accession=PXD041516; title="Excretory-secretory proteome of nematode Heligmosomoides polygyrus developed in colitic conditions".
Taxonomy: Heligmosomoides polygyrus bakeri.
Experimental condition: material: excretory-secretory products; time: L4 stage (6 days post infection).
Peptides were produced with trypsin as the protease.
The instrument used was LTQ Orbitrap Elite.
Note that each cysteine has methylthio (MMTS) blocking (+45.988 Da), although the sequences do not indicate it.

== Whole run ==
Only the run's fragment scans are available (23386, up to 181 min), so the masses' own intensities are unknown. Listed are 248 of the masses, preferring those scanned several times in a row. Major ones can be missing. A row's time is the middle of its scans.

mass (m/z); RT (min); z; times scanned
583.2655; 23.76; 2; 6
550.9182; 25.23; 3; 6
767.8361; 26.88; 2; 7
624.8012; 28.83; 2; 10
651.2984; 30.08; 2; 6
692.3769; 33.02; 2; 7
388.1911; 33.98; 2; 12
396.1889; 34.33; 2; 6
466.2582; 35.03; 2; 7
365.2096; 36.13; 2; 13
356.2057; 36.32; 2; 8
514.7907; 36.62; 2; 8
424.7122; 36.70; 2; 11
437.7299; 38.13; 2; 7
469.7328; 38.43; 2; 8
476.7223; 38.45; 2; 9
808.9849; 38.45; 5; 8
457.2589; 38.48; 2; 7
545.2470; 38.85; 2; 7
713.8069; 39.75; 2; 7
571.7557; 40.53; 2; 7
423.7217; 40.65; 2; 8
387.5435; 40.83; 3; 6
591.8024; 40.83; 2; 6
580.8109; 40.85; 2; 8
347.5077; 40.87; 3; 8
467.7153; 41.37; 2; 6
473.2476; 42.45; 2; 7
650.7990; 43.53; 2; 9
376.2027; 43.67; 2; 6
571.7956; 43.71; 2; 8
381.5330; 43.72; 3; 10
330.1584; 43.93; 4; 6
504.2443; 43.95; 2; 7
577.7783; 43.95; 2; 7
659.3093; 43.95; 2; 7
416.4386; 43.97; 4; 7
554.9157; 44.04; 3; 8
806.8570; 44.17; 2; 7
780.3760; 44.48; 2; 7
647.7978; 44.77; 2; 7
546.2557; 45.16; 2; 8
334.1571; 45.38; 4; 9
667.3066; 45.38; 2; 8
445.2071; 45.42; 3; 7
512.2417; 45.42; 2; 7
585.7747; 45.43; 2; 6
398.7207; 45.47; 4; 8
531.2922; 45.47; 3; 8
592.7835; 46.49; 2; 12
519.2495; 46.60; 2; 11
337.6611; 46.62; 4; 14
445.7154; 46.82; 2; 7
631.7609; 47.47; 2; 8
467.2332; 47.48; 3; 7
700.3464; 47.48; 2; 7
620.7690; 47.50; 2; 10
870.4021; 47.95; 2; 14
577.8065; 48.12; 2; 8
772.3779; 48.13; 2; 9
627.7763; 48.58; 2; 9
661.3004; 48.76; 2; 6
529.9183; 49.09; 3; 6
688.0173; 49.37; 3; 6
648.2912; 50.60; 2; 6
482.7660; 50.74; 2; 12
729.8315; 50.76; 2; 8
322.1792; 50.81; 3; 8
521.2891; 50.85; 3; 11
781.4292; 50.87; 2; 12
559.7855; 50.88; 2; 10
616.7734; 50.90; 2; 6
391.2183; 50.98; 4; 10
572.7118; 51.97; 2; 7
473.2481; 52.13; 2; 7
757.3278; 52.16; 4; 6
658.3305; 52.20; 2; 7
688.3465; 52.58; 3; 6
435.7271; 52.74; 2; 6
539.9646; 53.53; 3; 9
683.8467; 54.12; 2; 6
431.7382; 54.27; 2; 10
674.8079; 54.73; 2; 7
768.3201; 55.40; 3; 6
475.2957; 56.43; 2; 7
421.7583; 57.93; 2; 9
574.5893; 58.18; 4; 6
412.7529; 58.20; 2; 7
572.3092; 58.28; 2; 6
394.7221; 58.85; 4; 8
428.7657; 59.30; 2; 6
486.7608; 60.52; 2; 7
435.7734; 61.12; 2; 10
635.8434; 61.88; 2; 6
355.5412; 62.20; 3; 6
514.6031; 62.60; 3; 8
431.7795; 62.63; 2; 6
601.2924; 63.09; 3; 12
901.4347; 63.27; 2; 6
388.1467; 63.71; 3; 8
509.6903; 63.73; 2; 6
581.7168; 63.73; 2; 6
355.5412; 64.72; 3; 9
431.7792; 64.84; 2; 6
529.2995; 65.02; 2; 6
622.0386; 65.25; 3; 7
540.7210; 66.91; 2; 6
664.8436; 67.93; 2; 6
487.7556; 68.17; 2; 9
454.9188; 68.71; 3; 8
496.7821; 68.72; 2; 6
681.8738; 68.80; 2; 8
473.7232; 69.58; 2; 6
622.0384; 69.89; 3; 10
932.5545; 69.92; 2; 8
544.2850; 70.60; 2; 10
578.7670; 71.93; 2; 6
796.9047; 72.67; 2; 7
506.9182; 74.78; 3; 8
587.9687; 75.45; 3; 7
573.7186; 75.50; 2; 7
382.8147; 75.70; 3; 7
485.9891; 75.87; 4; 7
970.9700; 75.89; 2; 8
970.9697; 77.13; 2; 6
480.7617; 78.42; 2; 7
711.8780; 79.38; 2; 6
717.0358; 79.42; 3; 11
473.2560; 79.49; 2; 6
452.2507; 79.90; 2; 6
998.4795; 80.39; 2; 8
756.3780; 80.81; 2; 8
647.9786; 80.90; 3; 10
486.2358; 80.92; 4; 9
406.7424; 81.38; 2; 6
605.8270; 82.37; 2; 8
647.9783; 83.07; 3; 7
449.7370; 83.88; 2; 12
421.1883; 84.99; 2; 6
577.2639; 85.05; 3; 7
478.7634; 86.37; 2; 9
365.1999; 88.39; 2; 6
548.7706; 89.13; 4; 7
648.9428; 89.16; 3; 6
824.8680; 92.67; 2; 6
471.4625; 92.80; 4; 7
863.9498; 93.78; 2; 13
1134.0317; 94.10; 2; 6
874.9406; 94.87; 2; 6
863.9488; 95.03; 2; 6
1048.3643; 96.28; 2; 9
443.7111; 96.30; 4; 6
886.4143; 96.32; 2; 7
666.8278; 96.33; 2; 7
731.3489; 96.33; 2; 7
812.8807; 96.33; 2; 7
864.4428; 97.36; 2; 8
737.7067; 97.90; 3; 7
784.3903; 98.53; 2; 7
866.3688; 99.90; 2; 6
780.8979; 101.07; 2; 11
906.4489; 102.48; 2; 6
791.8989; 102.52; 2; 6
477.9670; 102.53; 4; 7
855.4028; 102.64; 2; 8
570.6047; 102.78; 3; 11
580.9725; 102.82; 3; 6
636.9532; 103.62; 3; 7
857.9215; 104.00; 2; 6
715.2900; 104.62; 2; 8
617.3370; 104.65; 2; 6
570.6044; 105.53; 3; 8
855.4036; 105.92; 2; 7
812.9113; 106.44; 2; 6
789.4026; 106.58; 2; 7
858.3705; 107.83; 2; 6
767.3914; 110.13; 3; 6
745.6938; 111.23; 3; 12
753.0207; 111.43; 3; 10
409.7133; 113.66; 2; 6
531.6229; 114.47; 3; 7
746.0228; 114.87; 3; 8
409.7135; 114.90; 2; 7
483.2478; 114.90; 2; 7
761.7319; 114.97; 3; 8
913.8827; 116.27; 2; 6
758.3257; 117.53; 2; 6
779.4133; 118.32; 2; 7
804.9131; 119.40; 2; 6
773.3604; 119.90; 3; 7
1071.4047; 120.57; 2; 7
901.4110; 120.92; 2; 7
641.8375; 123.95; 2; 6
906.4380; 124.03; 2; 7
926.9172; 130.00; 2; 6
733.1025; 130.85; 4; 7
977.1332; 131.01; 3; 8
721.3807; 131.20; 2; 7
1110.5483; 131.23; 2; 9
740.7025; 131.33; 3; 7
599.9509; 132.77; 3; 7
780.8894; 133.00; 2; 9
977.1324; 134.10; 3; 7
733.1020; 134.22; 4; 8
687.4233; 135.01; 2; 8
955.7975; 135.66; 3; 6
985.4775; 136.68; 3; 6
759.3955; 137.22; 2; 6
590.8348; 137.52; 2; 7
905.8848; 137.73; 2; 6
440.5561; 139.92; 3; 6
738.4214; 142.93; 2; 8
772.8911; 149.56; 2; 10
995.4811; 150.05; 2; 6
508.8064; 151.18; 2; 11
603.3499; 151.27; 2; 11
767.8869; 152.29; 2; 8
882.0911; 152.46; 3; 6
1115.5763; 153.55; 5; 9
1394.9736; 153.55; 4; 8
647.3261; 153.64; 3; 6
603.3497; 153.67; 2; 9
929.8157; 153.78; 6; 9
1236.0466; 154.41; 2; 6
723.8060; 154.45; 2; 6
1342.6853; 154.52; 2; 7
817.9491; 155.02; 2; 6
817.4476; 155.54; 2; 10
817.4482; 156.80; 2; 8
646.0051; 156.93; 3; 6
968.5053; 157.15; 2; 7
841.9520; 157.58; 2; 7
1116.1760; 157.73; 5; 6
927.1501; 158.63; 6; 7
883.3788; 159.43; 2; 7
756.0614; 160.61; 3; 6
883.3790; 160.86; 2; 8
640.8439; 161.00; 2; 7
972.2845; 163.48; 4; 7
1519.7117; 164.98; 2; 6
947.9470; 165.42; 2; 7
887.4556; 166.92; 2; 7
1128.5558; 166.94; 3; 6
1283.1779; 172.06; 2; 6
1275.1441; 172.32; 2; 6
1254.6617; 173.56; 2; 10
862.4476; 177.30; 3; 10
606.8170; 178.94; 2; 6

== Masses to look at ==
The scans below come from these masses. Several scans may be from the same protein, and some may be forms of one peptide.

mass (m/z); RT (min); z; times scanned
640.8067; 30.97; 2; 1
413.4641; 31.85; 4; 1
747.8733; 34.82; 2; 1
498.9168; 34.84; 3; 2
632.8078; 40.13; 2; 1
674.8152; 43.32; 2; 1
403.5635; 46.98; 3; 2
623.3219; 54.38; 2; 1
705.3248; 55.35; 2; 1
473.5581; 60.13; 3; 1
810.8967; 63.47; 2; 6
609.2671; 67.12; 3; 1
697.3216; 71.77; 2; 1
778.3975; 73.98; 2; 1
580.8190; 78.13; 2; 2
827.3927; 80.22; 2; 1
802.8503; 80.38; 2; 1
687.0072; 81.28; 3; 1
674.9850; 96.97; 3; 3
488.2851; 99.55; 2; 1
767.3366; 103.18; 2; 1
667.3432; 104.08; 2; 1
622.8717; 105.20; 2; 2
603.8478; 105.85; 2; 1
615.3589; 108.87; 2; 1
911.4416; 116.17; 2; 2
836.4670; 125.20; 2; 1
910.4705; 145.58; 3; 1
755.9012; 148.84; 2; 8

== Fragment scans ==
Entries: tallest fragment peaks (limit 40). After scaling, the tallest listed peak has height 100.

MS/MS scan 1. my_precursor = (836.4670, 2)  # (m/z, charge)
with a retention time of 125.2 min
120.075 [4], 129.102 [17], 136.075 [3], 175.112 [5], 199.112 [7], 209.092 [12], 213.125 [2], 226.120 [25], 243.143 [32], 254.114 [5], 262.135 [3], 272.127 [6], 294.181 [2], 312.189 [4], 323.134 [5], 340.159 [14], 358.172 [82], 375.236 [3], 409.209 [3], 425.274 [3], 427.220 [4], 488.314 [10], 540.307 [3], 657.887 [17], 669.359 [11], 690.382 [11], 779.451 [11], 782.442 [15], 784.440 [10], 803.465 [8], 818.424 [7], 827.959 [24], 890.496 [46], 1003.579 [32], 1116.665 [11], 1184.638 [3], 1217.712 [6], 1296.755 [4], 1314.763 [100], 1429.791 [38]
Peak annotations:
mz,ion
375.236,y3 +LSR
690.382,y6 +SDI
803.465,y7 +I
890.496,y8 +S
1003.579,y9 +I
1116.665,y10 +L
1217.712,y11 +T
1314.763,y12 +P
657.887,y12 2+
1429.791,y13 +D
779.451,y14 2+ +K
243.143,b2 +NK
358.172,b3 +D
669.359,b6 +PTL
782.442,b7 +I
1296.755,y12-H2O
226.120,b2-NH3
340.159,b3-H2O
827.959,parent-NH3 2+
425.274,internal-PTLI
427.220,internal-DPTL
Rank 1: NKDPTLISISDILSR
Confidence: very high, 99%
Other candidates: none
Protein: Proline-rich protein 36-like (HPBE_LOCUS6178, A0A183FHE2)

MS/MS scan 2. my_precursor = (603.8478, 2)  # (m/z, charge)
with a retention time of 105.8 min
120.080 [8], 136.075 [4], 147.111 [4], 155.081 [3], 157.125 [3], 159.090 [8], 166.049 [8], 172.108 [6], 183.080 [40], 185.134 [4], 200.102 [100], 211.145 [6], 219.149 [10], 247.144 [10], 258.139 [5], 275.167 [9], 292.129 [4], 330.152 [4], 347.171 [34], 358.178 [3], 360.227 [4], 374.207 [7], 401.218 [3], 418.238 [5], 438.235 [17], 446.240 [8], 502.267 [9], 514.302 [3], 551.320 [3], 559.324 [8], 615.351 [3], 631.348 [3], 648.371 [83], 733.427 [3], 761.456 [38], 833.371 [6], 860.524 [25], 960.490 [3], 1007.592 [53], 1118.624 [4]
Peak annotations:
mz,ion
147.111,y1 +K
438.235,y3 +YQ
551.320,y4 +L
648.371,y5 +P
761.456,y6 +L
860.524,y7 +V
1007.592,y8 +F
200.102,b2 +AQ
347.171,b3 +F
446.240,b4 +V
559.324,b5 +L
631.348,y5-NH3
1118.624,y9-NH3
172.108,a2
211.145,internal-LP
219.149,internal-FV-CO
247.144,internal-FV
292.129,internal-YQ
360.227,internal-FVL
374.207,internal-PLY
502.267,internal-PLYQ
120.080,imm(F)
136.075,imm(Y)
Rank 1: AQFVLPLYQK
Confidence: very high, 99%
Other candidates: none
Protein: Rab3 GTPase-activating protein catalytic subunit (HPBE_LOCUS22078, A0A183GHN0)

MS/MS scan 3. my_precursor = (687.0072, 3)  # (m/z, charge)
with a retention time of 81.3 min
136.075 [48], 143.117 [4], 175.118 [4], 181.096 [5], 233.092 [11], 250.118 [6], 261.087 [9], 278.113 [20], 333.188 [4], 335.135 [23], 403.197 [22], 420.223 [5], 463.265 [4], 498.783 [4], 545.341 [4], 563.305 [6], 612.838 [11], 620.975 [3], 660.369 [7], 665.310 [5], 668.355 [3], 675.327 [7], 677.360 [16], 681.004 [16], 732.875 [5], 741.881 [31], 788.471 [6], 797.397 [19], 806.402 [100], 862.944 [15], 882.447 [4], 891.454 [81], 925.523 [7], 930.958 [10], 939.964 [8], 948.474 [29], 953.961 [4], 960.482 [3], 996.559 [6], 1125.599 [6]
Peak annotations:
mz,ion
175.118,y1 +R
333.188,y3 +GT
545.341,y5 +VI
660.369,y6 +D
925.523,y8 +HK
463.265,y8 2+
996.559,y9 +A
498.783,y9 2+
1125.599,y10 +E
563.305,y10 2+
612.838,y11 2+ +V
677.360,y12 2+ +E
741.881,y13 2+ +E
806.402,y14 2+ +E
862.944,y15 2+ +I
891.454,y16 2+ +G
948.474,y17 2+ +N
278.113,b2 +YN
335.135,b3 +G
668.355,y12-H2O 2+
732.875,y13-H2O 2+
797.397,y14-H2O 2+
882.447,y16-H2O 2+
939.964,y17-NH3 2+
261.087,b2-NH3
250.118,a2
681.004,parent-H2O 3+
136.075,imm(Y)
Rank 1: YNGIEEEVEAHKDVIGTR
Confidence: very high, 99%
Other candidates: none
Protein: Rab3 GTPase-activating protein catalytic subunit (HPBE_LOCUS22078, A0A183GHN0)

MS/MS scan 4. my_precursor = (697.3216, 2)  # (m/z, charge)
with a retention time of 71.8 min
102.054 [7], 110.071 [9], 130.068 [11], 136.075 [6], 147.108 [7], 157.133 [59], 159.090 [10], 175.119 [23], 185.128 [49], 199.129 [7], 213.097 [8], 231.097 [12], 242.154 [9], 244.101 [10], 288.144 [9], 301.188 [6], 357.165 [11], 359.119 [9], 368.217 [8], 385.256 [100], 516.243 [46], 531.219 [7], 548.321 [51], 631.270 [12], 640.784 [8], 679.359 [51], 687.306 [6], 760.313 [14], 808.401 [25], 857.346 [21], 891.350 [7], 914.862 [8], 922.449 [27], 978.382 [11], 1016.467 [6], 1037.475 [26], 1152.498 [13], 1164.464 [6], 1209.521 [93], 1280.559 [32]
Peak annotations:
mz,ion
175.119,y1 +R
385.256,y3 +PI
548.321,y4 +Y
679.359,y5 +M
808.401,y6 +E
922.449,y7 +N
1037.475,y8 +D
1152.498,y9 +D
1209.521,y10 +G
1280.559,y11 +A
640.784,y11 2+
185.128,b2 +LA
157.133,a2
359.119,internal-DNE
102.054,imm(E)
136.075,imm(Y)
Rank 1: LAGDDNEMYPIR
Confidence: very high, 99%
Other candidates: none
Protein: DAO domain-containing protein (HPBE_LOCUS9948, A0A3P8CDP5)
Probable co-eluting peptide: EEDPEDHAWSMEDPEDR (3+, m/z 696.27): y4 516.243, y5 631.270, y6 760.313, y7 891.350, y8 978.382, y9 1164.464

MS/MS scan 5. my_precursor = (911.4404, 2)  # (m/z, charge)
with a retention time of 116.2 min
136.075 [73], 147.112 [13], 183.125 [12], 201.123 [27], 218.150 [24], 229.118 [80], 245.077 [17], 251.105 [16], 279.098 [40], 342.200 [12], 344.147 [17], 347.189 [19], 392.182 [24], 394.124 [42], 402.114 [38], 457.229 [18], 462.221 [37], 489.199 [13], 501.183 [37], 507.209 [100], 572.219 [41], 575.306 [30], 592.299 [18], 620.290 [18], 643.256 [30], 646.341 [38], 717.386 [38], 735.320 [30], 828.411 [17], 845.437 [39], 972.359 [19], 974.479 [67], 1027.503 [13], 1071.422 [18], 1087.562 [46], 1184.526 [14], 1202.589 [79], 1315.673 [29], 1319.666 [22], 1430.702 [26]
Peak annotations:
mz,ion
147.112,y1 +K
218.150,y2 +A
347.189,y3 +E
462.221,y4 +D
575.306,y5 +L
646.341,y6 +A
845.437,y8 +QA
974.479,y9 +E
1087.562,y10 +L
1202.589,y11 +D
1315.673,y12 +L
1430.702,y13 +D
229.118,b2 +LD
392.182,b3 +Y
507.209,b4 +D
620.290,b5 +L
735.320,b6 +D
828.411,y8-NH3
489.199,b4-H2O
201.123,a2
592.299,a5
245.077,internal-DE
279.098,internal-DY
342.200,internal-LDL
344.147,internal-DLD
394.124,internal-DYD
457.229,internal-DLDL
136.075,imm(Y)
Rank 1: LDYDLDLEQAALDEAK
Confidence: very high, 99%
Other candidates: none
Protein: SCP domain-containing protein (A0A8L8K6Y5)

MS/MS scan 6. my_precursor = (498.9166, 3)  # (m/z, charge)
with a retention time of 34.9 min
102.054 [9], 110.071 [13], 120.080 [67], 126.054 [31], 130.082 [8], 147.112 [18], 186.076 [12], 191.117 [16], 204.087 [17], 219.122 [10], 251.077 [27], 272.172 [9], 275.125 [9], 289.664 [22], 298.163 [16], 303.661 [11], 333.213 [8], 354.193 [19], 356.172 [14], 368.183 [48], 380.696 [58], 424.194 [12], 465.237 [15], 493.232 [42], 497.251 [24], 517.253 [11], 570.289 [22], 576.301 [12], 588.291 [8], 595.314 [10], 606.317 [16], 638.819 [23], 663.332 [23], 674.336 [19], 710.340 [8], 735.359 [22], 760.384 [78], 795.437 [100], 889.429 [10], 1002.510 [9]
Peak annotations:
mz,ion
147.112,y1 +K
333.213,y3 +SV
576.301,y5 +NE
663.332,y6 +S
760.384,y7 +P
380.696,y7 2+
889.429,y8 +E
1002.510,y9 +I
570.289,y10 2+ +H
638.819,y11 2+ +H
674.336,y12 2+ +A
356.172,b3 +FAH
493.232,b4 +H
606.317,b5 +I
303.661,b5 2+
735.359,b6 +E
368.183,b6 2+
191.117,a2
465.237,a4
275.125,internal-HH
517.253,internal-HHIE
102.054,imm(E)
110.071,imm(H)
120.080,imm(F)
Rank 1: FAHHIEPSNESVK
Confidence: very high, 99%
Other candidates: none
Protein: hydroxyacylglutathione hydrolase (HPBE_LOCUS8156, A0A3P7ZBS5)

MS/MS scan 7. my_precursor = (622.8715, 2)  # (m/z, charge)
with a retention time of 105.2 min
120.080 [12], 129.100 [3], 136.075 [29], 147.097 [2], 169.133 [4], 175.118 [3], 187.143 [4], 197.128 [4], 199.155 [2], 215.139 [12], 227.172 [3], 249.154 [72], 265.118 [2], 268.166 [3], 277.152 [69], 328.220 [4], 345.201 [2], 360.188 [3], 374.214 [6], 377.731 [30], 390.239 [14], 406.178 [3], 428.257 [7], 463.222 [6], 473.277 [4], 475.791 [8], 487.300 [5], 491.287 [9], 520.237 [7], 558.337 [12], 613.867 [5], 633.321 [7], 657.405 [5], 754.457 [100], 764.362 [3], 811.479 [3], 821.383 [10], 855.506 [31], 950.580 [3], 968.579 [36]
Peak annotations:
mz,ion
175.118,y1 +R
374.214,y4 +AAG
487.300,y5 +I
558.337,y6 +A
657.405,y7 +V
754.457,y8 +P
377.731,y8 2+
855.506,y9 +T
428.257,y9 2+
277.152,b2 +YL
390.239,b3 +L
491.287,b4 +T
950.580,y10-H2O
475.791,y10-H2O 2+
473.277,b4-H2O
613.867,parent-H2O 2+
169.133,internal-PV-CO
187.143,internal-LT-CO
197.128,internal-PV
215.139,internal-LT
268.166,internal-PVA
136.075,imm(Y)
Rank 1: YLLTPVAIAAGR
Confidence: very high, 99%
Other candidates: none
Protein: glutathione-disulfide reductase (HPBE_LOCUS19812, A0A183GCC4)
Probable co-eluting peptide: EFFGMLSEER (2+, m/z 622.78): y4 520.237, y5 633.321, y6 764.362, y7 821.383

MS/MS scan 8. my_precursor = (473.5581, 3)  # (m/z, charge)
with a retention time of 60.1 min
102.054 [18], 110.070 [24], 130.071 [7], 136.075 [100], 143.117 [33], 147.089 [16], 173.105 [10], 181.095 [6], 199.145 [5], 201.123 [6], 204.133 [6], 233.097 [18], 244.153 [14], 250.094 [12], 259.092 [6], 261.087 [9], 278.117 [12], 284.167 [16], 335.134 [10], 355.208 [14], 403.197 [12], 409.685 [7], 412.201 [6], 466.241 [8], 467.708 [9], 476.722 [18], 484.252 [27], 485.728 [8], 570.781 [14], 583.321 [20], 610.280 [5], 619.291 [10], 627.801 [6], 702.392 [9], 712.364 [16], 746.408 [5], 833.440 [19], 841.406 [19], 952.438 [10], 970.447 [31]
Peak annotations:
mz,ion
355.208,y3 +AHK
484.252,y4 +E
583.321,y5 +V
712.364,y6 +E
841.406,y7 +E
970.447,y8 +E
485.728,y8 2+
570.781,y10 2+ +GI
627.801,y11 2+ +N
278.117,b2 +YN
335.134,b3 +G
466.241,y4-H2O
412.201,y7-H2O 2+
952.438,y8-H2O
476.722,y8-H2O 2+
619.291,y11-NH3 2+
261.087,b2-NH3
259.092,internal-EE
102.054,imm(E)
110.070,imm(H)
136.075,imm(Y)
Rank 1: YNGIEEEVEAHK with an M+1 precursor
Confidence: very high, 99%
Other candidates: none
Protein: Rab3 GTPase-activating protein catalytic subunit (HPBE_LOCUS22078, A0A183GHN0)

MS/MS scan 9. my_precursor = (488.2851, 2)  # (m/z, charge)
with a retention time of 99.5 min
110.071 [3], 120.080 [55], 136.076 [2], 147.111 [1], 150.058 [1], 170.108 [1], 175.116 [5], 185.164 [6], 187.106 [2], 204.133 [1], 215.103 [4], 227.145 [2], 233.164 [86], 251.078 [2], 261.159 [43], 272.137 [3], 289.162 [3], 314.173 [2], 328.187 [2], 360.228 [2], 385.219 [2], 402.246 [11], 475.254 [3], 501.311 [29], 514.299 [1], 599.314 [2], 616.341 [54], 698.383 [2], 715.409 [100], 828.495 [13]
Peak annotations:
mz,ion
289.162,y2 +NR
402.246,y3 +L
501.311,y4 +V
616.341,y5 +D
715.409,y6 +V
828.495,y7 +L
261.159,b2 +FL
360.228,b3 +V
475.254,b4 +D
272.137,y2-NH3
385.219,y3-NH3
599.314,y5-NH3
698.383,y6-NH3
233.164,a2
187.106,internal-VD-CO
215.103,internal-VD
314.173,internal-VDV
328.187,internal-LVD
120.080,imm(F)
Rank 1: FLVDVLNR
Confidence: very high, 99%
Other candidates: none
Protein: serine--tRNA ligase (HPBE_LOCUS14999, A0A183G1D6)

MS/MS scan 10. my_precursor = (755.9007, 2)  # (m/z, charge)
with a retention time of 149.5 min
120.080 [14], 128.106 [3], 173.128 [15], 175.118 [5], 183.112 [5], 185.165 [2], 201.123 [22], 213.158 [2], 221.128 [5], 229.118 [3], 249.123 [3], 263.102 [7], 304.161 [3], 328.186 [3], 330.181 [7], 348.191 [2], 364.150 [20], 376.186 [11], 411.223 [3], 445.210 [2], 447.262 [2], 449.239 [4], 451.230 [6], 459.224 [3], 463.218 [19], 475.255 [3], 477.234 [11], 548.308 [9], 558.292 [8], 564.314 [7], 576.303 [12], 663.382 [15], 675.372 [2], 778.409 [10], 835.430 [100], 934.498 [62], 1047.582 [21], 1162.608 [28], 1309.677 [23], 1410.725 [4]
Peak annotations: no assignments
Rank 1: no peptide assigned

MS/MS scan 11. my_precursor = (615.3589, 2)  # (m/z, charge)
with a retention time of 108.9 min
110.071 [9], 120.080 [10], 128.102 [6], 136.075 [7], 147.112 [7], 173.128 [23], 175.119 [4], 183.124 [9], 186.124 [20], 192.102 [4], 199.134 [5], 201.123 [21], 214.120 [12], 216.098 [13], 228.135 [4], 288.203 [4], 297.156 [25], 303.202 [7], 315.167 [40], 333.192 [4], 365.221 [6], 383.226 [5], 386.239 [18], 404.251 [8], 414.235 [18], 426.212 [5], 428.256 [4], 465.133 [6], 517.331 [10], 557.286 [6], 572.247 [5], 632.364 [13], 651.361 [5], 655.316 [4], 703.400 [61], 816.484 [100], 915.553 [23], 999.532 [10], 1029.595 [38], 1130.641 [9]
Peak annotations:
mz,ion
147.112,y1 +K
303.202,y3 +GV
404.251,y4 +T
517.331,y5 +L
632.364,y6 +D
703.400,y7 +A
816.484,y8 +I
915.553,y9 +V
1029.595,y10 +N
1130.641,y11 +T
201.123,b2 +VT
315.167,b3 +N
414.235,b4 +V
386.239,y4-H2O
297.156,b3-H2O
173.128,a2
186.124,internal-NV-CO
214.120,internal-NV
216.098,internal-TN
Rank 1: VTNVIADLTGVK
Confidence: very high, 99%
Other candidates: none
Protein: EGF-like domain protein (HPBE_LOCUS4619, A0A183FE60)

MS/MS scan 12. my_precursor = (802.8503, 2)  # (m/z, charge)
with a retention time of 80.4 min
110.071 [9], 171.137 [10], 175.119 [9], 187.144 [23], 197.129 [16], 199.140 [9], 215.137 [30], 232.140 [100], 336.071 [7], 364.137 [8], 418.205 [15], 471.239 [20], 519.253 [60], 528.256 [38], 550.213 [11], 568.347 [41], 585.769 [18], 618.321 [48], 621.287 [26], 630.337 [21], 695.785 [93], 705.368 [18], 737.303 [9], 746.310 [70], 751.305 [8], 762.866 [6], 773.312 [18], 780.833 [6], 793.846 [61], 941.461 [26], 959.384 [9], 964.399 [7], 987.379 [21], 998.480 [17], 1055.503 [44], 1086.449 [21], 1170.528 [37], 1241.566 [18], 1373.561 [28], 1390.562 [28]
Peak annotations:
mz,ion
175.119,y1 +R
232.140,y2 +G
418.205,y4 +AD
519.253,y5 +T
618.321,y6 +V
941.461,y8 +HW
998.480,y9 +G
1055.503,y10 +G
528.256,y10 2+
1170.528,y11 +D
585.769,y11 2+
1241.566,y12 +A
621.287,y12 2+
1390.562,y13 +C
695.785,y13 2+
746.310,y14 2+ +T
215.137,b2 +LT
364.137,b3 +C
987.379,b9
1086.449,b10 +V
1373.561,b13 +TAD
737.303,y14-H2O 2+
197.129,b2-H2O
187.144,a2
959.384,a9
793.846,parent-H2O 2+
336.071,internal-CAD
110.071,imm(H)
Rank 1: LTCADGGHWVTADGR
Confidence: very high, 99%
Other candidates: none
Protein: Transforming growth factor beta mimic 9 (A0A2P1IQ82)

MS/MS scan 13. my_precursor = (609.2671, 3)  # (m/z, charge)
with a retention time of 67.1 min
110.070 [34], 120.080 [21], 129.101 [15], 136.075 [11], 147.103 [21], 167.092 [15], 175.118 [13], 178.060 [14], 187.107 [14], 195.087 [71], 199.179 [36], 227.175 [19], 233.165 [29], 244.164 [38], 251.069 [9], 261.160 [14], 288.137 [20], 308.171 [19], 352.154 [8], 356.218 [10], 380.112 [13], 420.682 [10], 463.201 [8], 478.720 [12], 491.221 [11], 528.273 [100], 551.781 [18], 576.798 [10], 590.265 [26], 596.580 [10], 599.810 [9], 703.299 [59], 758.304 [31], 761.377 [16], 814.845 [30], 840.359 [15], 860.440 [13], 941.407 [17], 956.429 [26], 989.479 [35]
Peak annotations:
mz,ion
175.118,y1 +R
491.221,y4 +SND
703.299,y6 +PD
352.154,y6 2+
840.359,y7 +H
420.682,y7 2+
941.407,y8 +T
758.304,y12 2+
814.845,y13 2+ +I
195.087,b2 +GH
308.171,b3 +I
167.092,a2
110.070,imm(H)
136.075,imm(Y)
Rank 1: GHICYYVTHPDSNDR with an M+3 precursor
Confidence: high, 90%
Other candidates: none
Protein: hydroxyacylglutathione hydrolase (HPBE_LOCUS8156, A0A3P7ZBS5)

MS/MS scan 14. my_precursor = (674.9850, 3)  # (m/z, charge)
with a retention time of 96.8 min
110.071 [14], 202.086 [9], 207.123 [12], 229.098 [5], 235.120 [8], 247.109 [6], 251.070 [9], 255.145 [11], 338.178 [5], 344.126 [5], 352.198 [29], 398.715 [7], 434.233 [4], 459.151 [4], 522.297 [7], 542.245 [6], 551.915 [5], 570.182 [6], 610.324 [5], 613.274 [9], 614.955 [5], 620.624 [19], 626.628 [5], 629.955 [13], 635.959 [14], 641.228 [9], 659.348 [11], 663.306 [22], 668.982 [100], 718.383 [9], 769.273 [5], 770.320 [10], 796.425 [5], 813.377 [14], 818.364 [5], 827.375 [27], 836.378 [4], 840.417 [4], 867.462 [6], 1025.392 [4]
Peak annotations: no assignments
Rank 1: unidentified

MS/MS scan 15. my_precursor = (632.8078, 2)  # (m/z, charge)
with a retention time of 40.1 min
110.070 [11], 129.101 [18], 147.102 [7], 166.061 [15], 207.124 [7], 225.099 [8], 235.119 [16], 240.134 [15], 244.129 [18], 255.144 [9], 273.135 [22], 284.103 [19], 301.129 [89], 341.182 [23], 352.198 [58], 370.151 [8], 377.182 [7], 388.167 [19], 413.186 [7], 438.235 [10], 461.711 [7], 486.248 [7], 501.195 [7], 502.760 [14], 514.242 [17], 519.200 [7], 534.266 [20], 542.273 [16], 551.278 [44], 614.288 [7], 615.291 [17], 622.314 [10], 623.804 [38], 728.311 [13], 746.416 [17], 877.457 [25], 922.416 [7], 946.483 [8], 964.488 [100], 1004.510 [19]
Peak annotations:
mz,ion
534.266,y5
746.416,y7 +IV
877.457,y8 +M
964.488,y9 +S
551.278,y10 2+ +H
301.129,b2 +YH
519.200,b4 +SM
946.483,y9-H2O
542.273,y10-H2O 2+
370.151,b3-H2O
501.195,b4-H2O
273.135,a2
623.804,parent-H2O 2+
225.099,internal-HS
244.129,internal-VGS
110.070,imm(H)
Rank 1: YHSMIVGSSQR
Confidence: very high, 99%
Other candidates: none
Protein: Rab3 GTPase-activating protein catalytic subunit (HPBE_LOCUS22078, A0A183GHN0)

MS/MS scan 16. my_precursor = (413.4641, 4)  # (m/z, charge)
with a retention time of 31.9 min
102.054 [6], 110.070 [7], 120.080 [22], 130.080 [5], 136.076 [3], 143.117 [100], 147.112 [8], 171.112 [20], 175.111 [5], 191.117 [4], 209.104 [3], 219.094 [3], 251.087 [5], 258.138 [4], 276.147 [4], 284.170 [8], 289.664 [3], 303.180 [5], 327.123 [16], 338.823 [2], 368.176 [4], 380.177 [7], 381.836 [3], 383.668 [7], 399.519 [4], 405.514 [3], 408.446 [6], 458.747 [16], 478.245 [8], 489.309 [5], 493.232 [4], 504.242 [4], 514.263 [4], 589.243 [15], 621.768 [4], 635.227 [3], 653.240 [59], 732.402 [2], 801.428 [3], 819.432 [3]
Relative to scan 6, the neutral mass is about 156.10 Da heavier. The peaks in common include that scan's b4. Moved by the same mass, divided by the ion's charge: scan 6's y3 to 489.309 (y4 here), y5 to 732.402 (y6 here), y6 to 819.432 (y7 here), y7 2+ to 458.747 (y8 2+ here).
Peak annotations:
mz,ion
489.309,y4
732.402,y6 +NE
819.432,y7 +S
458.747,y8 2+ +P
478.245,y12 3+
493.232,b4
801.428,y7-H2O
514.263,y9-H2O 2+
191.117,a2
102.054,imm(E)
110.070,imm(H)
120.080,imm(F)
Rank 1: FAHHIEPSNESVKR
Confidence: high, 90%
Other candidates: none
Protein: hydroxyacylglutathione hydrolase (HPBE_LOCUS8156, A0A3P7ZBS5)

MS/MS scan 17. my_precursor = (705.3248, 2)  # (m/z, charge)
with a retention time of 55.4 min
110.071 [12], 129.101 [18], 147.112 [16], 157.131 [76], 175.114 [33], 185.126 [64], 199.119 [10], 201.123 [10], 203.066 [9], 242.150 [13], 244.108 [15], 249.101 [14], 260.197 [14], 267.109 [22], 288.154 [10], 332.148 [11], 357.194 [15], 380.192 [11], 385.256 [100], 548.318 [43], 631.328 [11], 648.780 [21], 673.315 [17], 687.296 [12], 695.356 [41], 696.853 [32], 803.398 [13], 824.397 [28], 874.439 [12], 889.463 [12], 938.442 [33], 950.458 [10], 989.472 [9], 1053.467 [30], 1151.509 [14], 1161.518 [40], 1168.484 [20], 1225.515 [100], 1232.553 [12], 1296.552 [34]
Compared with scan 4, the neutral mass is about 16.01 Da heavier. The peaks in common include that scan's b2, y3 and y4. Shifted by that mass: scan 4's y5 to 695.356, y6 to 824.397, y7 to 938.442, y8 to 1053.467, y9 to 1168.484.
Peak annotations:
mz,ion
385.256,y3 +PIR
548.318,y4 +Y
695.356,y5 +M[+15.9949]
824.397,y6 +E
938.442,y7 +N
1053.467,y8 +D
1168.484,y9 +D
1225.515,y10 +G
1296.552,y11 +A
648.780,y11 2+
185.126,b2 +LA
242.150,b3 +G
874.439,y7-CH4SO
989.472,y8-CH4SO
1161.518,y10-CH4SO
1232.553,y11-CH4SO
157.131,a2
Rank 1: LAGDDNEM[+15.9949]YPIR
Confidence: very high, 99%
Other candidates: none
Protein: DAO domain-containing protein (HPBE_LOCUS9948, A0A3P8CDP5)

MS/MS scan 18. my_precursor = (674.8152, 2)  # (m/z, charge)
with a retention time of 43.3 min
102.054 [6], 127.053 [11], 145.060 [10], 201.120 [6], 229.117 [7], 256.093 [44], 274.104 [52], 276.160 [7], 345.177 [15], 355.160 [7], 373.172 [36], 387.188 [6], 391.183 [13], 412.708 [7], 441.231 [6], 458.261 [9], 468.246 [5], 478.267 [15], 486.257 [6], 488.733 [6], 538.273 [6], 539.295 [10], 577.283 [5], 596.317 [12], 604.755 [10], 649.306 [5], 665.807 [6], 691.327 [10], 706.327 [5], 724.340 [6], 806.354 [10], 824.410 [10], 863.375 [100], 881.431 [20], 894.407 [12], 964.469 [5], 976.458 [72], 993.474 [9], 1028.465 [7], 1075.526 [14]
Peak annotations:
mz,ion
391.183,y3 +DEK
577.283,y5 +SV
691.327,y6 +N
806.354,y7 +D
863.375,y8 +G
976.458,y9 +L
488.733,y9 2+
1075.526,y10 +V
538.273,y10 2+
145.060,b2 +GS
274.104,b3 +E
373.172,b4 +V
486.257,b5 +L
256.093,b3-H2O
355.160,b4-H2O
468.246,b5-H2O
345.177,a4
458.261,a5
665.807,parent-H2O 2+
229.117,internal-EV
102.054,imm(E)
Rank 1: GSEVLGDNSVDEK
Confidence: very high, 99%
Other candidates: none
Protein: serine--tRNA ligase (HPBE_LOCUS14999, A0A183G1D6)

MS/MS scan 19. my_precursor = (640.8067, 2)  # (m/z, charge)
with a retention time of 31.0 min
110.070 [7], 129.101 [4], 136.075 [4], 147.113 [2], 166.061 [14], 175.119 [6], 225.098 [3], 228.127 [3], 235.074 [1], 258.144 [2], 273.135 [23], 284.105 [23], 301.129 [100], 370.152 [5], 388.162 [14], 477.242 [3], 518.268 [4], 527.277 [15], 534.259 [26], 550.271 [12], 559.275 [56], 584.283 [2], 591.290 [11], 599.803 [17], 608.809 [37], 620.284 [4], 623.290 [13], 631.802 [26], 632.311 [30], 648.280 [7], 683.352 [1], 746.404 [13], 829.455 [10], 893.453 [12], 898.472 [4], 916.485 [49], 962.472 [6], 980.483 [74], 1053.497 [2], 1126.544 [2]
Relative to scan 15, this peptide measures about 16.00 Da heavier. Shared peaks include that scan's b2 and y5. Moved by the same mass, divided by the ion's charge: scan 15's y8 to 893.453, y9 to 980.483, y10 2+ to 559.275.
Peak annotations:
mz,ion
175.119,y1 +R
477.242,y4 +SSQ
534.259,y5 +G
893.453,y8 +M[+15.9949]IV
980.483,y9 +S
559.275,y10 2+ +H
301.129,b2 +YH
388.162,b3 +S
648.280,b5 +M[+15.9949]I
829.455,y8-CH4SO
916.485,y9-CH4SO
962.472,y9-H2O
527.277,y10-CH4SO 2+
550.271,y10-H2O 2+
370.152,b3-H2O
584.283,b5-CH4SO
683.352,b6-CH4SO
273.135,a2
620.284,a5
608.809,parent-CH4SO 2+
631.802,parent-H2O 2+
225.098,internal-HS
235.074,internal-SM[+15.9949]
110.070,imm(H)
136.075,imm(Y)
Rank 1: YHSM[+15.9949]IVGSSQR
Confidence: very high, 99%
Other candidates: none
Protein: Rab3 GTPase-activating protein catalytic subunit (HPBE_LOCUS22078, A0A183GHN0)

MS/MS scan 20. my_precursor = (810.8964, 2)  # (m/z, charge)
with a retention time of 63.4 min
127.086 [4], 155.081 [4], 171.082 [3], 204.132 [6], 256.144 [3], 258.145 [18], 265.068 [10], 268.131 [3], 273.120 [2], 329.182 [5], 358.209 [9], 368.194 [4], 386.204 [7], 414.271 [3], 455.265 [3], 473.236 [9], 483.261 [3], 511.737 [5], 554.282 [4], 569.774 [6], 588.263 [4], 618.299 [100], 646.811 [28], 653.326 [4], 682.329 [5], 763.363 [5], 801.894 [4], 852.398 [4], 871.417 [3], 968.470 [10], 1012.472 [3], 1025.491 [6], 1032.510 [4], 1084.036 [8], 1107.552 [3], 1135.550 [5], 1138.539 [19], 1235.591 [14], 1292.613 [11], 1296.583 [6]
Peak annotations:
mz,ion
204.132,y2 +GK
473.236,y5 +GPD
588.263,y6 +D
871.417,y9 +P[+15.9949]GL
968.470,y10 +P
1025.491,y11 +G
1138.539,y12 +P[+15.9949]
569.774,y12 2+
1235.591,y13 +P
618.299,y13 2+
1292.613,y14 +G
646.811,y14 2+
682.329,y15 2+ +A
258.145,b3 +SGL
329.182,b4 +A
386.204,b5 +G
483.261,b6 +P
653.326,b8 +P[+15.9949]G
368.194,b5-H2O
358.209,a5
455.265,a6
801.894,parent-H2O 2+
127.086,internal-GP-CO
155.081,internal-GP
268.131,internal-GPP[+15.9949]
Rank 1: SGLAGPP[+15.9949]GPP[+15.9949]GLDGPDGK
Confidence: moderate, 75%
Other candidates: none
Protein: Col_cuticle_N domain-containing protein (HPBE_LOCUS18082, A0A183G8A3), if the peptide is right

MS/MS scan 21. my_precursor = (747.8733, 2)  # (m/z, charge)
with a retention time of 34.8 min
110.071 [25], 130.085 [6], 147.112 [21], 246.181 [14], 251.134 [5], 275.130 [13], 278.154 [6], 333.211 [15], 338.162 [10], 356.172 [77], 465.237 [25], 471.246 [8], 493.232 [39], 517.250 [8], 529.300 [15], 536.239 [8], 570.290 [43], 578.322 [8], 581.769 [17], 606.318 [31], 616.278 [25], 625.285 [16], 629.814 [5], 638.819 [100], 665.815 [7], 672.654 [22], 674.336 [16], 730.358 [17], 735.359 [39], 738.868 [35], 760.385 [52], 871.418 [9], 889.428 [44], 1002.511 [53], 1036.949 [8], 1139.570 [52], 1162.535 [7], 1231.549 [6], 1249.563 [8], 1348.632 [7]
The same neutral mass as scan 6, at another charge and at about the same time. Recurring here: scan 6's y1, y3, y7, y8, y9, y10 2+, y11 2+ and y12 2+.
Peak annotations:
mz,ion
147.112,y1 +K
246.181,y2 +V
333.211,y3 +S
760.385,y7
889.428,y8 +E
1002.511,y9 +I
1139.570,y10 +H
570.290,y10 2+
638.819,y11 2+ +H
674.336,y12 2+ +A
356.172,b3 +FAH
493.232,b4 +H
606.318,b5 +I
735.359,b6 +E
517.250,b9 2+ +PSN
1162.535,b10 +E
581.769,b10 2+
1249.563,b11 +S
625.285,b11 2+
1348.632,b12 +V
130.085,y1-NH3
871.418,y8-H2O
629.814,y11-H2O 2+
338.162,b3-H2O
1231.549,b11-H2O
616.278,b11-H2O 2+
665.815,b12-H2O 2+
465.237,a4
578.322,a5
738.868,parent-H2O 2+
110.071,imm(H)
Rank 1: FAHHIEPSNESVK
Confidence: very high, 99%
Other candidates: none
Protein: hydroxyacylglutathione hydrolase (HPBE_LOCUS8156, A0A3P7ZBS5)

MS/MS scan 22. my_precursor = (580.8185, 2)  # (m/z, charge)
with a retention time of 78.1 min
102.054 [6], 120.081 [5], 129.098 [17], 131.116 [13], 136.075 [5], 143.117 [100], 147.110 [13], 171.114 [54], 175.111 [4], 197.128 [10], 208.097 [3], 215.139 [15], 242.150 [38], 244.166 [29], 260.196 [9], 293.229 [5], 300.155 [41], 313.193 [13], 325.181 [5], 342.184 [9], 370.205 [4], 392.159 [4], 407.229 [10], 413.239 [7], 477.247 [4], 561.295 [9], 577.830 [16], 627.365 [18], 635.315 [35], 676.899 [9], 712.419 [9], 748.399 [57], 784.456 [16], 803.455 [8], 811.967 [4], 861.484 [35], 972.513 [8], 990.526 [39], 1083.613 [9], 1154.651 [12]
Peak annotations:
mz,ion
147.110,y1 +K
244.166,y2 +P
407.229,y3 +Y
635.315,y5 +NN
748.399,y6 +I
861.484,y7 +I
990.526,y8 +E
171.114,b2 +GI
300.155,b3 +E
413.239,b4 +I
972.513,y8-H2O
143.117,a2
392.159,internal-NNY
102.054,imm(E)
136.075,imm(Y)
Rank 1: GIEIINNYPK
Confidence: very high, 99%
Other candidates: none
Protein: Reverse transcriptase domain-containing protein (HPBE_LOCUS27014, A0A183GWE4)

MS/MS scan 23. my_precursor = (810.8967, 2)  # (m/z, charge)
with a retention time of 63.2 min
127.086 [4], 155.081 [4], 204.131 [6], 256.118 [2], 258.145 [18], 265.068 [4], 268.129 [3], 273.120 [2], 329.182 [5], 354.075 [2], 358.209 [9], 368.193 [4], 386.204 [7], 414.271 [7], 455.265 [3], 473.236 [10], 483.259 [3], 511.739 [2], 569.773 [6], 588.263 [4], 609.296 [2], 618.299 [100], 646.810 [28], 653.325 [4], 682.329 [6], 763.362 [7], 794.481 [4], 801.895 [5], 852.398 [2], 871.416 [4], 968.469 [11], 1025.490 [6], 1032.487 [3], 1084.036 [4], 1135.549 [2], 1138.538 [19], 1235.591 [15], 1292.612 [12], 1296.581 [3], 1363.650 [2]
Peak annotations:
mz,ion
473.236,y5
588.263,y6 +D
871.416,y9 +P[+15.9949]GL
968.469,y10 +P
1025.490,y11 +G
1138.538,y12 +P[+15.9949]
569.773,y12 2+
1235.591,y13 +P
618.299,y13 2+
1292.612,y14 +G
646.810,y14 2+
1363.650,y15 +A
682.329,y15 2+
258.145,b3 +SGL
329.182,b4 +A
386.204,b5 +G
483.259,b6 +P
653.325,b8 +P[+15.9949]G
609.296,y13-H2O 2+
368.193,b5-H2O
358.209,a5
455.265,a6
801.895,parent-H2O 2+
127.086,internal-GP-CO
155.081,internal-GP
268.129,internal-GPP[+15.9949]
Rank 1: SGLAGPP[+15.9949]GPP[+15.9949]GLDGPDGK
Confidence: moderate, 75%
Other candidates: none
Protein: Col_cuticle_N domain-containing protein (HPBE_LOCUS18082, A0A183G8A3), if the peptide is right

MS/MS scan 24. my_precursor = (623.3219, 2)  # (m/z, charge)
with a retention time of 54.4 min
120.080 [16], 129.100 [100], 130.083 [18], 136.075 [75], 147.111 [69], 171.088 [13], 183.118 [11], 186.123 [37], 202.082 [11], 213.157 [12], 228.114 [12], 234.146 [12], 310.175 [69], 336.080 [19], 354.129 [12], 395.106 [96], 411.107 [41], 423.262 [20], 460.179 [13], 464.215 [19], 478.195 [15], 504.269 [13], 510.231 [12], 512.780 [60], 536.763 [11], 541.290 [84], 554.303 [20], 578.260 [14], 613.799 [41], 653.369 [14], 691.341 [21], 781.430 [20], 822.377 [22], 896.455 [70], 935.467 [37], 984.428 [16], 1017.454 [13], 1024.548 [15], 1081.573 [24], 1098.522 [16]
Peak annotations:
mz,ion
147.111,y1 +K
310.175,y2 +Y
423.262,y3 +L
554.303,y4 +M
653.369,y5 +V
781.430,y6 +Q
896.455,y7 +D
1024.548,y8 +K
512.780,y8 2+
1081.573,y9 +G
541.290,y9 2+
464.215,b4
691.341,b6 +QV
822.377,b7 +M
935.467,b8 +L
1098.522,b9 +Y
504.269,y8-NH3 2+
186.123,internal-GK
136.075,imm(Y)
Rank 1: YGKDQVMLYK with an M+1 precursor
Confidence: very high, 99%
Other candidates: none
Protein: glutathione-disulfide reductase (HPBE_LOCUS19812, A0A183GCC4)

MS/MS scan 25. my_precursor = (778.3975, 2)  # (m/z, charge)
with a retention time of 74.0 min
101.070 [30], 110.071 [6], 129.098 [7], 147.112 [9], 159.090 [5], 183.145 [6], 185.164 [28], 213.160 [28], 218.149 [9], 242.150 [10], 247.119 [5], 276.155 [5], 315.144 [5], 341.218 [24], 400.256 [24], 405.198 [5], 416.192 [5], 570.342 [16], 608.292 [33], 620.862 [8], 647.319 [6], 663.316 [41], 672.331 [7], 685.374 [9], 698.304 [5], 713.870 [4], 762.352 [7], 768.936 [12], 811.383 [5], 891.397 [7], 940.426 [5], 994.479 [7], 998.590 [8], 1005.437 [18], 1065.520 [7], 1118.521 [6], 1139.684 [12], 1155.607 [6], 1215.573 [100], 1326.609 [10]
Peak annotations:
mz,ion
147.112,y1 +K
276.155,y2 +E
405.198,y3 +E
647.319,y5 +EI
762.352,y6 +D
891.397,y7 +E
1005.437,y8 +N
1118.521,y9 +I
1215.573,y10 +P
608.292,y10 2+
213.160,b2 +VL
341.218,b3 +Q
1326.609,y11-NH3
663.316,y11-H2O 2+
185.164,a2
242.150,internal-LQ
101.070,imm(Q)
Rank 1: VLQPINEDEIEEK
Confidence: very high, 99%
Other candidates: none
Protein: Rab3 GTPase-activating protein catalytic subunit (HPBE_LOCUS22078, A0A183GHN0)

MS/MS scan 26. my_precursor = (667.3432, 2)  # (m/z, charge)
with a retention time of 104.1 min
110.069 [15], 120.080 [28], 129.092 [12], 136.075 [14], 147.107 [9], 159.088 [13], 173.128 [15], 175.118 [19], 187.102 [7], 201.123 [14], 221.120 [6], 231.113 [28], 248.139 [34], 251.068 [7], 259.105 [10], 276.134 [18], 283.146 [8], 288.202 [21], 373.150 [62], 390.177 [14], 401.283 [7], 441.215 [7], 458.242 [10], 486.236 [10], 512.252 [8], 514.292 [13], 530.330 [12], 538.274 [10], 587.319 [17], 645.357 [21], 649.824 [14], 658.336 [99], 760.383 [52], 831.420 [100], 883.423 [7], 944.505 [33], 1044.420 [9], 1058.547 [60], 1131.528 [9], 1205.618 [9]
Peak annotations:
mz,ion
175.118,y1 +R
288.202,y2 +L
401.283,y3 +L
530.330,y4 +E
645.357,y5 +D
760.383,y6 +D
831.420,y7 +A
944.505,y8 +L
1058.547,y9 +N
1205.618,y10 +F
276.134,b2 +QF
390.177,b3 +N
259.105,b2-NH3
373.150,b3-NH3
486.236,b4-NH3
248.139,a2
658.336,parent-H2O 2+
120.080,imm(F)
Rank 1: QFNLADDELLR
Confidence: very high, 99%
Other candidates: none
Protein: Alpha-amylase_C domain-containing protein (A0A183GS71)

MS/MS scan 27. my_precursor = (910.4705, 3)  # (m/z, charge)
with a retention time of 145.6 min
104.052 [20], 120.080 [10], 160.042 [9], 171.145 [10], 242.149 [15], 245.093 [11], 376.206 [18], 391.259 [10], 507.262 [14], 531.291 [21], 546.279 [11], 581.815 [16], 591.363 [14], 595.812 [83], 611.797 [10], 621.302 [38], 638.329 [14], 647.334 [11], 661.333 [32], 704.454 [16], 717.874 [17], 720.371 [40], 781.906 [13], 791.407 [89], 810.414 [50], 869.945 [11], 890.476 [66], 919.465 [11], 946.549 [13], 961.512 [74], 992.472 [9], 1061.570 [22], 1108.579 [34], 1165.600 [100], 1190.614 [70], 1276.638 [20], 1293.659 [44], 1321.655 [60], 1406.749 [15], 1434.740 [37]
Peak annotations:
mz,ion
507.262,y5
621.302,y6 +N
720.371,y7 +V
791.407,y8 +A
890.476,y9 +V
961.512,y10 +A
1108.579,y11 +F
1165.600,y12 +G
1293.659,y13 +Q
647.334,y13 2+
1406.749,y14 +L
591.363,b6
946.549,b11
1061.570,b12 +D
531.291,b12 2+
1190.614,b13 +E
595.812,b13 2+
1321.655,b14 +M
661.333,b14 2+
1434.740,b15 +L
717.874,b15 2+
781.906,b16 2+ +Q
810.414,b17 2+ +G
919.465,b19 2+ +FA
546.279,y11-NH3 2+
1276.638,y13-NH3
638.329,y13-H2O 2+
242.149,internal-LQ
104.052,imm(M)
120.080,imm(F)
Rank 1: VVGVHVLGGGADEMLQGFAVAVNMGATK with an M+2 precursor
Confidence: very high, 99%
Other candidates: none
Protein: glutathione-disulfide reductase (HPBE_LOCUS19812, A0A183GCC4)

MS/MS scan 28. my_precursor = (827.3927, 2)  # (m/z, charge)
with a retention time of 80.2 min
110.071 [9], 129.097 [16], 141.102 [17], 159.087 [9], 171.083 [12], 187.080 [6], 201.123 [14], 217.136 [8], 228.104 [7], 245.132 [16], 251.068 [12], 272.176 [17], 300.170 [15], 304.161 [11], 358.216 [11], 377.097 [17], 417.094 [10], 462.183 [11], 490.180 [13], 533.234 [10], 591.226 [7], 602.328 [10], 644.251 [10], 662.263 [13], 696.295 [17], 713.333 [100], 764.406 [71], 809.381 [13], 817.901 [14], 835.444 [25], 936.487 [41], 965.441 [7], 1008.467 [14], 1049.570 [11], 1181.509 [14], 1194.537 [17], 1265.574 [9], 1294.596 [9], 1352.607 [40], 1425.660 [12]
Peak annotations:
mz,ion
304.161,y2 +ER
533.234,y5 +GGD
696.295,y6 +Y
809.381,y7 +I
1008.467,y9 +AQ
1194.537,y11 +GE
1265.574,y12 +A
1352.607,y13 +S
300.170,b2 +IW
272.176,a2
Rank 1: IWSAGEAQIYGGDER with an M+2 precursor
Confidence: very high, 99%
Other candidates: none
Protein: hydroxyacylglutathione hydrolase (HPBE_LOCUS8156, A0A3P7ZBS5)

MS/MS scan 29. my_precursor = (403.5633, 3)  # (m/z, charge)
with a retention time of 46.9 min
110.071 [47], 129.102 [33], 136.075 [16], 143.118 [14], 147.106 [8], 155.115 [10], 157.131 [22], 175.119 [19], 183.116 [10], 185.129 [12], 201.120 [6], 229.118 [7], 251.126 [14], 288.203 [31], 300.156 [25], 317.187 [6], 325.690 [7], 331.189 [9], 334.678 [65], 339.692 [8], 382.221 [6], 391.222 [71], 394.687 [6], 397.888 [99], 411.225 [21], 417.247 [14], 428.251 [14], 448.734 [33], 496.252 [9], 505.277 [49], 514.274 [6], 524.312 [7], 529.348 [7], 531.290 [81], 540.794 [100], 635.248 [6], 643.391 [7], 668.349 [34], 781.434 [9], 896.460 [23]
Peak annotations:
mz,ion
175.119,y1 +R
288.203,y2 +L
417.247,y3 +E
531.290,y4 +N
668.349,y5 +H
334.678,y5 2+
781.434,y6 +L
391.222,y6 2+
896.460,y7 +D
448.734,y7 2+
505.277,y8 2+ +L
540.794,y9 2+ +A
428.251,b4
183.116,b2-NH3
411.225,b4-NH3
524.312,b5-NH3
331.189,b6-NH3 2+
397.888,parent-NH3 3+
185.129,internal-AL
229.118,internal-LD
300.156,internal-ALD
110.071,imm(H)
Rank 1: KALDLHNELR
Confidence: very high, 99%
Other candidates: none
Protein: SCP domain-containing protein (A0A8L8K6Y5)

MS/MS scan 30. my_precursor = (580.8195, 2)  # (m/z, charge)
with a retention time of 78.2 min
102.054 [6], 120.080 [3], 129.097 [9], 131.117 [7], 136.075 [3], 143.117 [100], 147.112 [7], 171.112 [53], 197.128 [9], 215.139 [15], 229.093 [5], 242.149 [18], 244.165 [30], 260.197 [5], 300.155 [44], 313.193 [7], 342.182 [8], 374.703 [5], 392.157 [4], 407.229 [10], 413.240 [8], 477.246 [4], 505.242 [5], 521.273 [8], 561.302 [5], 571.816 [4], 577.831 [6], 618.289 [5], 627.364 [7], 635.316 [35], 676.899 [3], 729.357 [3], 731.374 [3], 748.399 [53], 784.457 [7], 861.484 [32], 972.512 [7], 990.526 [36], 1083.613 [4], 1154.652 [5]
Same precursor as scan 22 and at about the same time. The peaks in common include that scan's b4, y1, y2, y3, y5, y6, y7 and y8.
Peak annotations:
mz,ion
147.112,y1 +K
244.165,y2 +P
407.229,y3 +Y
521.273,y4 +N
635.316,y5 +N
748.399,y6 +I
374.703,y6 2+
861.484,y7 +I
990.526,y8 +E
171.112,b2 +GI
300.155,b3 +E
413.240,b4 +I
618.289,y5-NH3
731.374,y6-NH3
972.512,y8-H2O
143.117,a2
571.816,parent-H2O 2+
229.093,internal-NN
392.157,internal-NNY
505.242,internal-INNY
102.054,imm(E)
136.075,imm(Y)
Rank 1: GIEIINNYPK
Confidence: very high, 99%
Other candidates: none
Protein: Reverse transcriptase domain-containing protein (HPBE_LOCUS27014, A0A183GWE4)

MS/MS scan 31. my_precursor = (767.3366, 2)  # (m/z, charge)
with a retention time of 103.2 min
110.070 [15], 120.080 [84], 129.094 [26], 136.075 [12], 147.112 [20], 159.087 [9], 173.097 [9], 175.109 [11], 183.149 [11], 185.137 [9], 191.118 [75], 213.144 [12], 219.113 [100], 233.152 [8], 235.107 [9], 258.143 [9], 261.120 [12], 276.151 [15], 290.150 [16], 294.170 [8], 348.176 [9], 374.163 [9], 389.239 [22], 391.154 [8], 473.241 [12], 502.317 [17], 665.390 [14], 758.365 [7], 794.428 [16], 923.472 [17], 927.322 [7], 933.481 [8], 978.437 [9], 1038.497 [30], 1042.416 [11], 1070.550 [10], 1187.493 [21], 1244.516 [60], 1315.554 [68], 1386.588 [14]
Peak annotations:
mz,ion
147.112,y1 +K
276.151,y2 +E
389.239,y3 +L
502.317,y4 +L
665.390,y5 +Y
794.428,y6 +E
923.472,y7 +E
1038.497,y8 +D
1187.493,y9 +C
1244.516,y10 +G
1315.554,y11 +A
1386.588,y12 +A
219.113,b2 +FA
290.150,b3 +A
258.143,y2-H2O
191.118,a2
120.080,imm(F)
136.075,imm(Y)
Rank 1: FAAGCDEEYLLEK
Confidence: very high, 99%
Other candidates: none
Protein: Transforming growth factor beta mimic 9 (A0A2P1IQ82)

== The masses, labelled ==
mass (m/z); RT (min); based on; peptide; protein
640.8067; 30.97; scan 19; YHSM[+15.9949]IVGSSQR; Rab3 GTPase-activating protein catalytic subunit (A0A183GHN0)
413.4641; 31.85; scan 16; FAHHIEPSNESVKR; hydroxyacylglutathione hydrolase (A0A3P7ZBS5)
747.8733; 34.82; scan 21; FAHHIEPSNESVK; hydroxyacylglutathione hydrolase (A0A3P7ZBS5)
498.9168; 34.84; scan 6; FAHHIEPSNESVK; hydroxyacylglutathione hydrolase (A0A3P7ZBS5)
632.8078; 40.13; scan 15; YHSMIVGSSQR; Rab3 GTPase-activating protein catalytic subunit (A0A183GHN0)
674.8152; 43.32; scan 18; GSEVLGDNSVDEK; serine--tRNA ligase (A0A183G1D6)
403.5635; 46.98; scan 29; KALDLHNELR; SCP domain-containing protein (A0A8L8K6Y5)
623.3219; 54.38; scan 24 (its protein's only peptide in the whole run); YGKDQVMLYK with an M+1 precursor; glutathione-disulfide reductase (A0A183GCC4) (rests on one peptide)
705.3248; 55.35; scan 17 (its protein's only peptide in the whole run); LAGDDNEM[+15.9949]YPIR; DAO domain-containing protein (A0A3P8CDP5) (rests on one peptide)
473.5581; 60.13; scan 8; YNGIEEEVEAHK with an M+1 precursor; Rab3 GTPase-activating protein catalytic subunit (A0A183GHN0)
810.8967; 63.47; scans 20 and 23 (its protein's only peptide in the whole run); SGLAGPP[+15.9949]GPP[+15.9949]GLDGPDGK (uncertain); Col_cuticle_N domain-containing protein (A0A183G8A3), if the peptide is right (rests on one peptide)
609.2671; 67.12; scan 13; GHICYYVTHPDSNDR with an M+3 precursor; hydroxyacylglutathione hydrolase (A0A3P7ZBS5)
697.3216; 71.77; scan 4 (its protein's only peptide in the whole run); LAGDDNEMYPIR; DAO domain-containing protein (A0A3P8CDP5) (rests on one peptide)
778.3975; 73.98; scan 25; VLQPINEDEIEEK; Rab3 GTPase-activating protein catalytic subunit (A0A183GHN0)
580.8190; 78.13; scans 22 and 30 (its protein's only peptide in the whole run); GIEIINNYPK; Reverse transcriptase domain-containing protein (A0A183GWE4) (rests on one peptide)
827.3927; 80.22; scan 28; IWSAGEAQIYGGDER with an M+2 precursor; hydroxyacylglutathione hydrolase (A0A3P7ZBS5)
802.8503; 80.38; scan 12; LTCADGGHWVTADGR; Transforming growth factor beta mimic 9 (A0A2P1IQ82)
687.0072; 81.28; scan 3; YNGIEEEVEAHKDVIGTR; Rab3 GTPase-activating protein catalytic subunit (A0A183GHN0)
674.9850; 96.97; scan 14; unlabelled; -
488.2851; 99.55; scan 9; FLVDVLNR; serine--tRNA ligase (A0A183G1D6)
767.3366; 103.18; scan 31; FAAGCDEEYLLEK; Transforming growth factor beta mimic 9 (A0A2P1IQ82)
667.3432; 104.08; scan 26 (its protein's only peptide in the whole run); QFNLADDELLR; Alpha-amylase_C domain-containing protein (A0A183GS71) (rests on one peptide)
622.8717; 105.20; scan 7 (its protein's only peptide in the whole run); YLLTPVAIAAGR; glutathione-disulfide reductase (A0A183GCC4) (rests on one peptide)
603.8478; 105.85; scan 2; AQFVLPLYQK; Rab3 GTPase-activating protein catalytic subunit (A0A183GHN0)
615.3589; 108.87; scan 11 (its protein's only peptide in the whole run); VTNVIADLTGVK; EGF-like domain protein (A0A183FE60) (rests on one peptide)
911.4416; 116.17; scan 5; LDYDLDLEQAALDEAK; SCP domain-containing protein (A0A8L8K6Y5)
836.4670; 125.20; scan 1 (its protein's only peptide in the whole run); NKDPTLISISDILSR; Proline-rich protein 36-like (A0A183FHE2) (rests on one peptide)
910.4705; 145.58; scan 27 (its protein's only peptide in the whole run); VVGVHVLGGGADEMLQGFAVAVNMGATK with an M+2 precursor; glutathione-disulfide reductase (A0A183GCC4) (rests on one peptide)
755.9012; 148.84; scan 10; unlabelled; -

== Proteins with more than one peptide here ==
- Scans 2, 3, 8, 15, 19 and 25: 5 peptides of Rab3 GTPase-activating protein catalytic subunit (HPBE_LOCUS22078, A0A183GHN0). These scans cover residues 168-180, 226-243 and 252-272 of its 282 residues.
- Scans 5 and 29: 2 peptides of SCP domain-containing protein (A0A8L8K6Y5). These scans cover residues 151-160 and 185-200 of its 249 residues.
- Scans 6, 13, 16, 21 and 28: 4 peptides of hydroxyacylglutathione hydrolase (HPBE_LOCUS8156, A0A3P7ZBS5). These scans cover residues 44-58, 88-102 and 156-169 of its 231 residues.
- Scans 7, 24 and 27: 3 peptides of glutathione-disulfide reductase (HPBE_LOCUS19812, A0A183GCC4). These scans cover residues 30-41, 85-94 and 124-151 of its 178 residues.
- Scans 9 and 18: 2 peptides of serine--tRNA ligase (HPBE_LOCUS14999, A0A183G1D6). These scans cover residues 36-43 and 242-254 of its 474 residues.
- Scans 12 and 31: 2 peptides of Transforming growth factor beta mimic 9 (A0A2P1IQ82). These scans cover residues 178-190 and 232-246 of its 251 residues.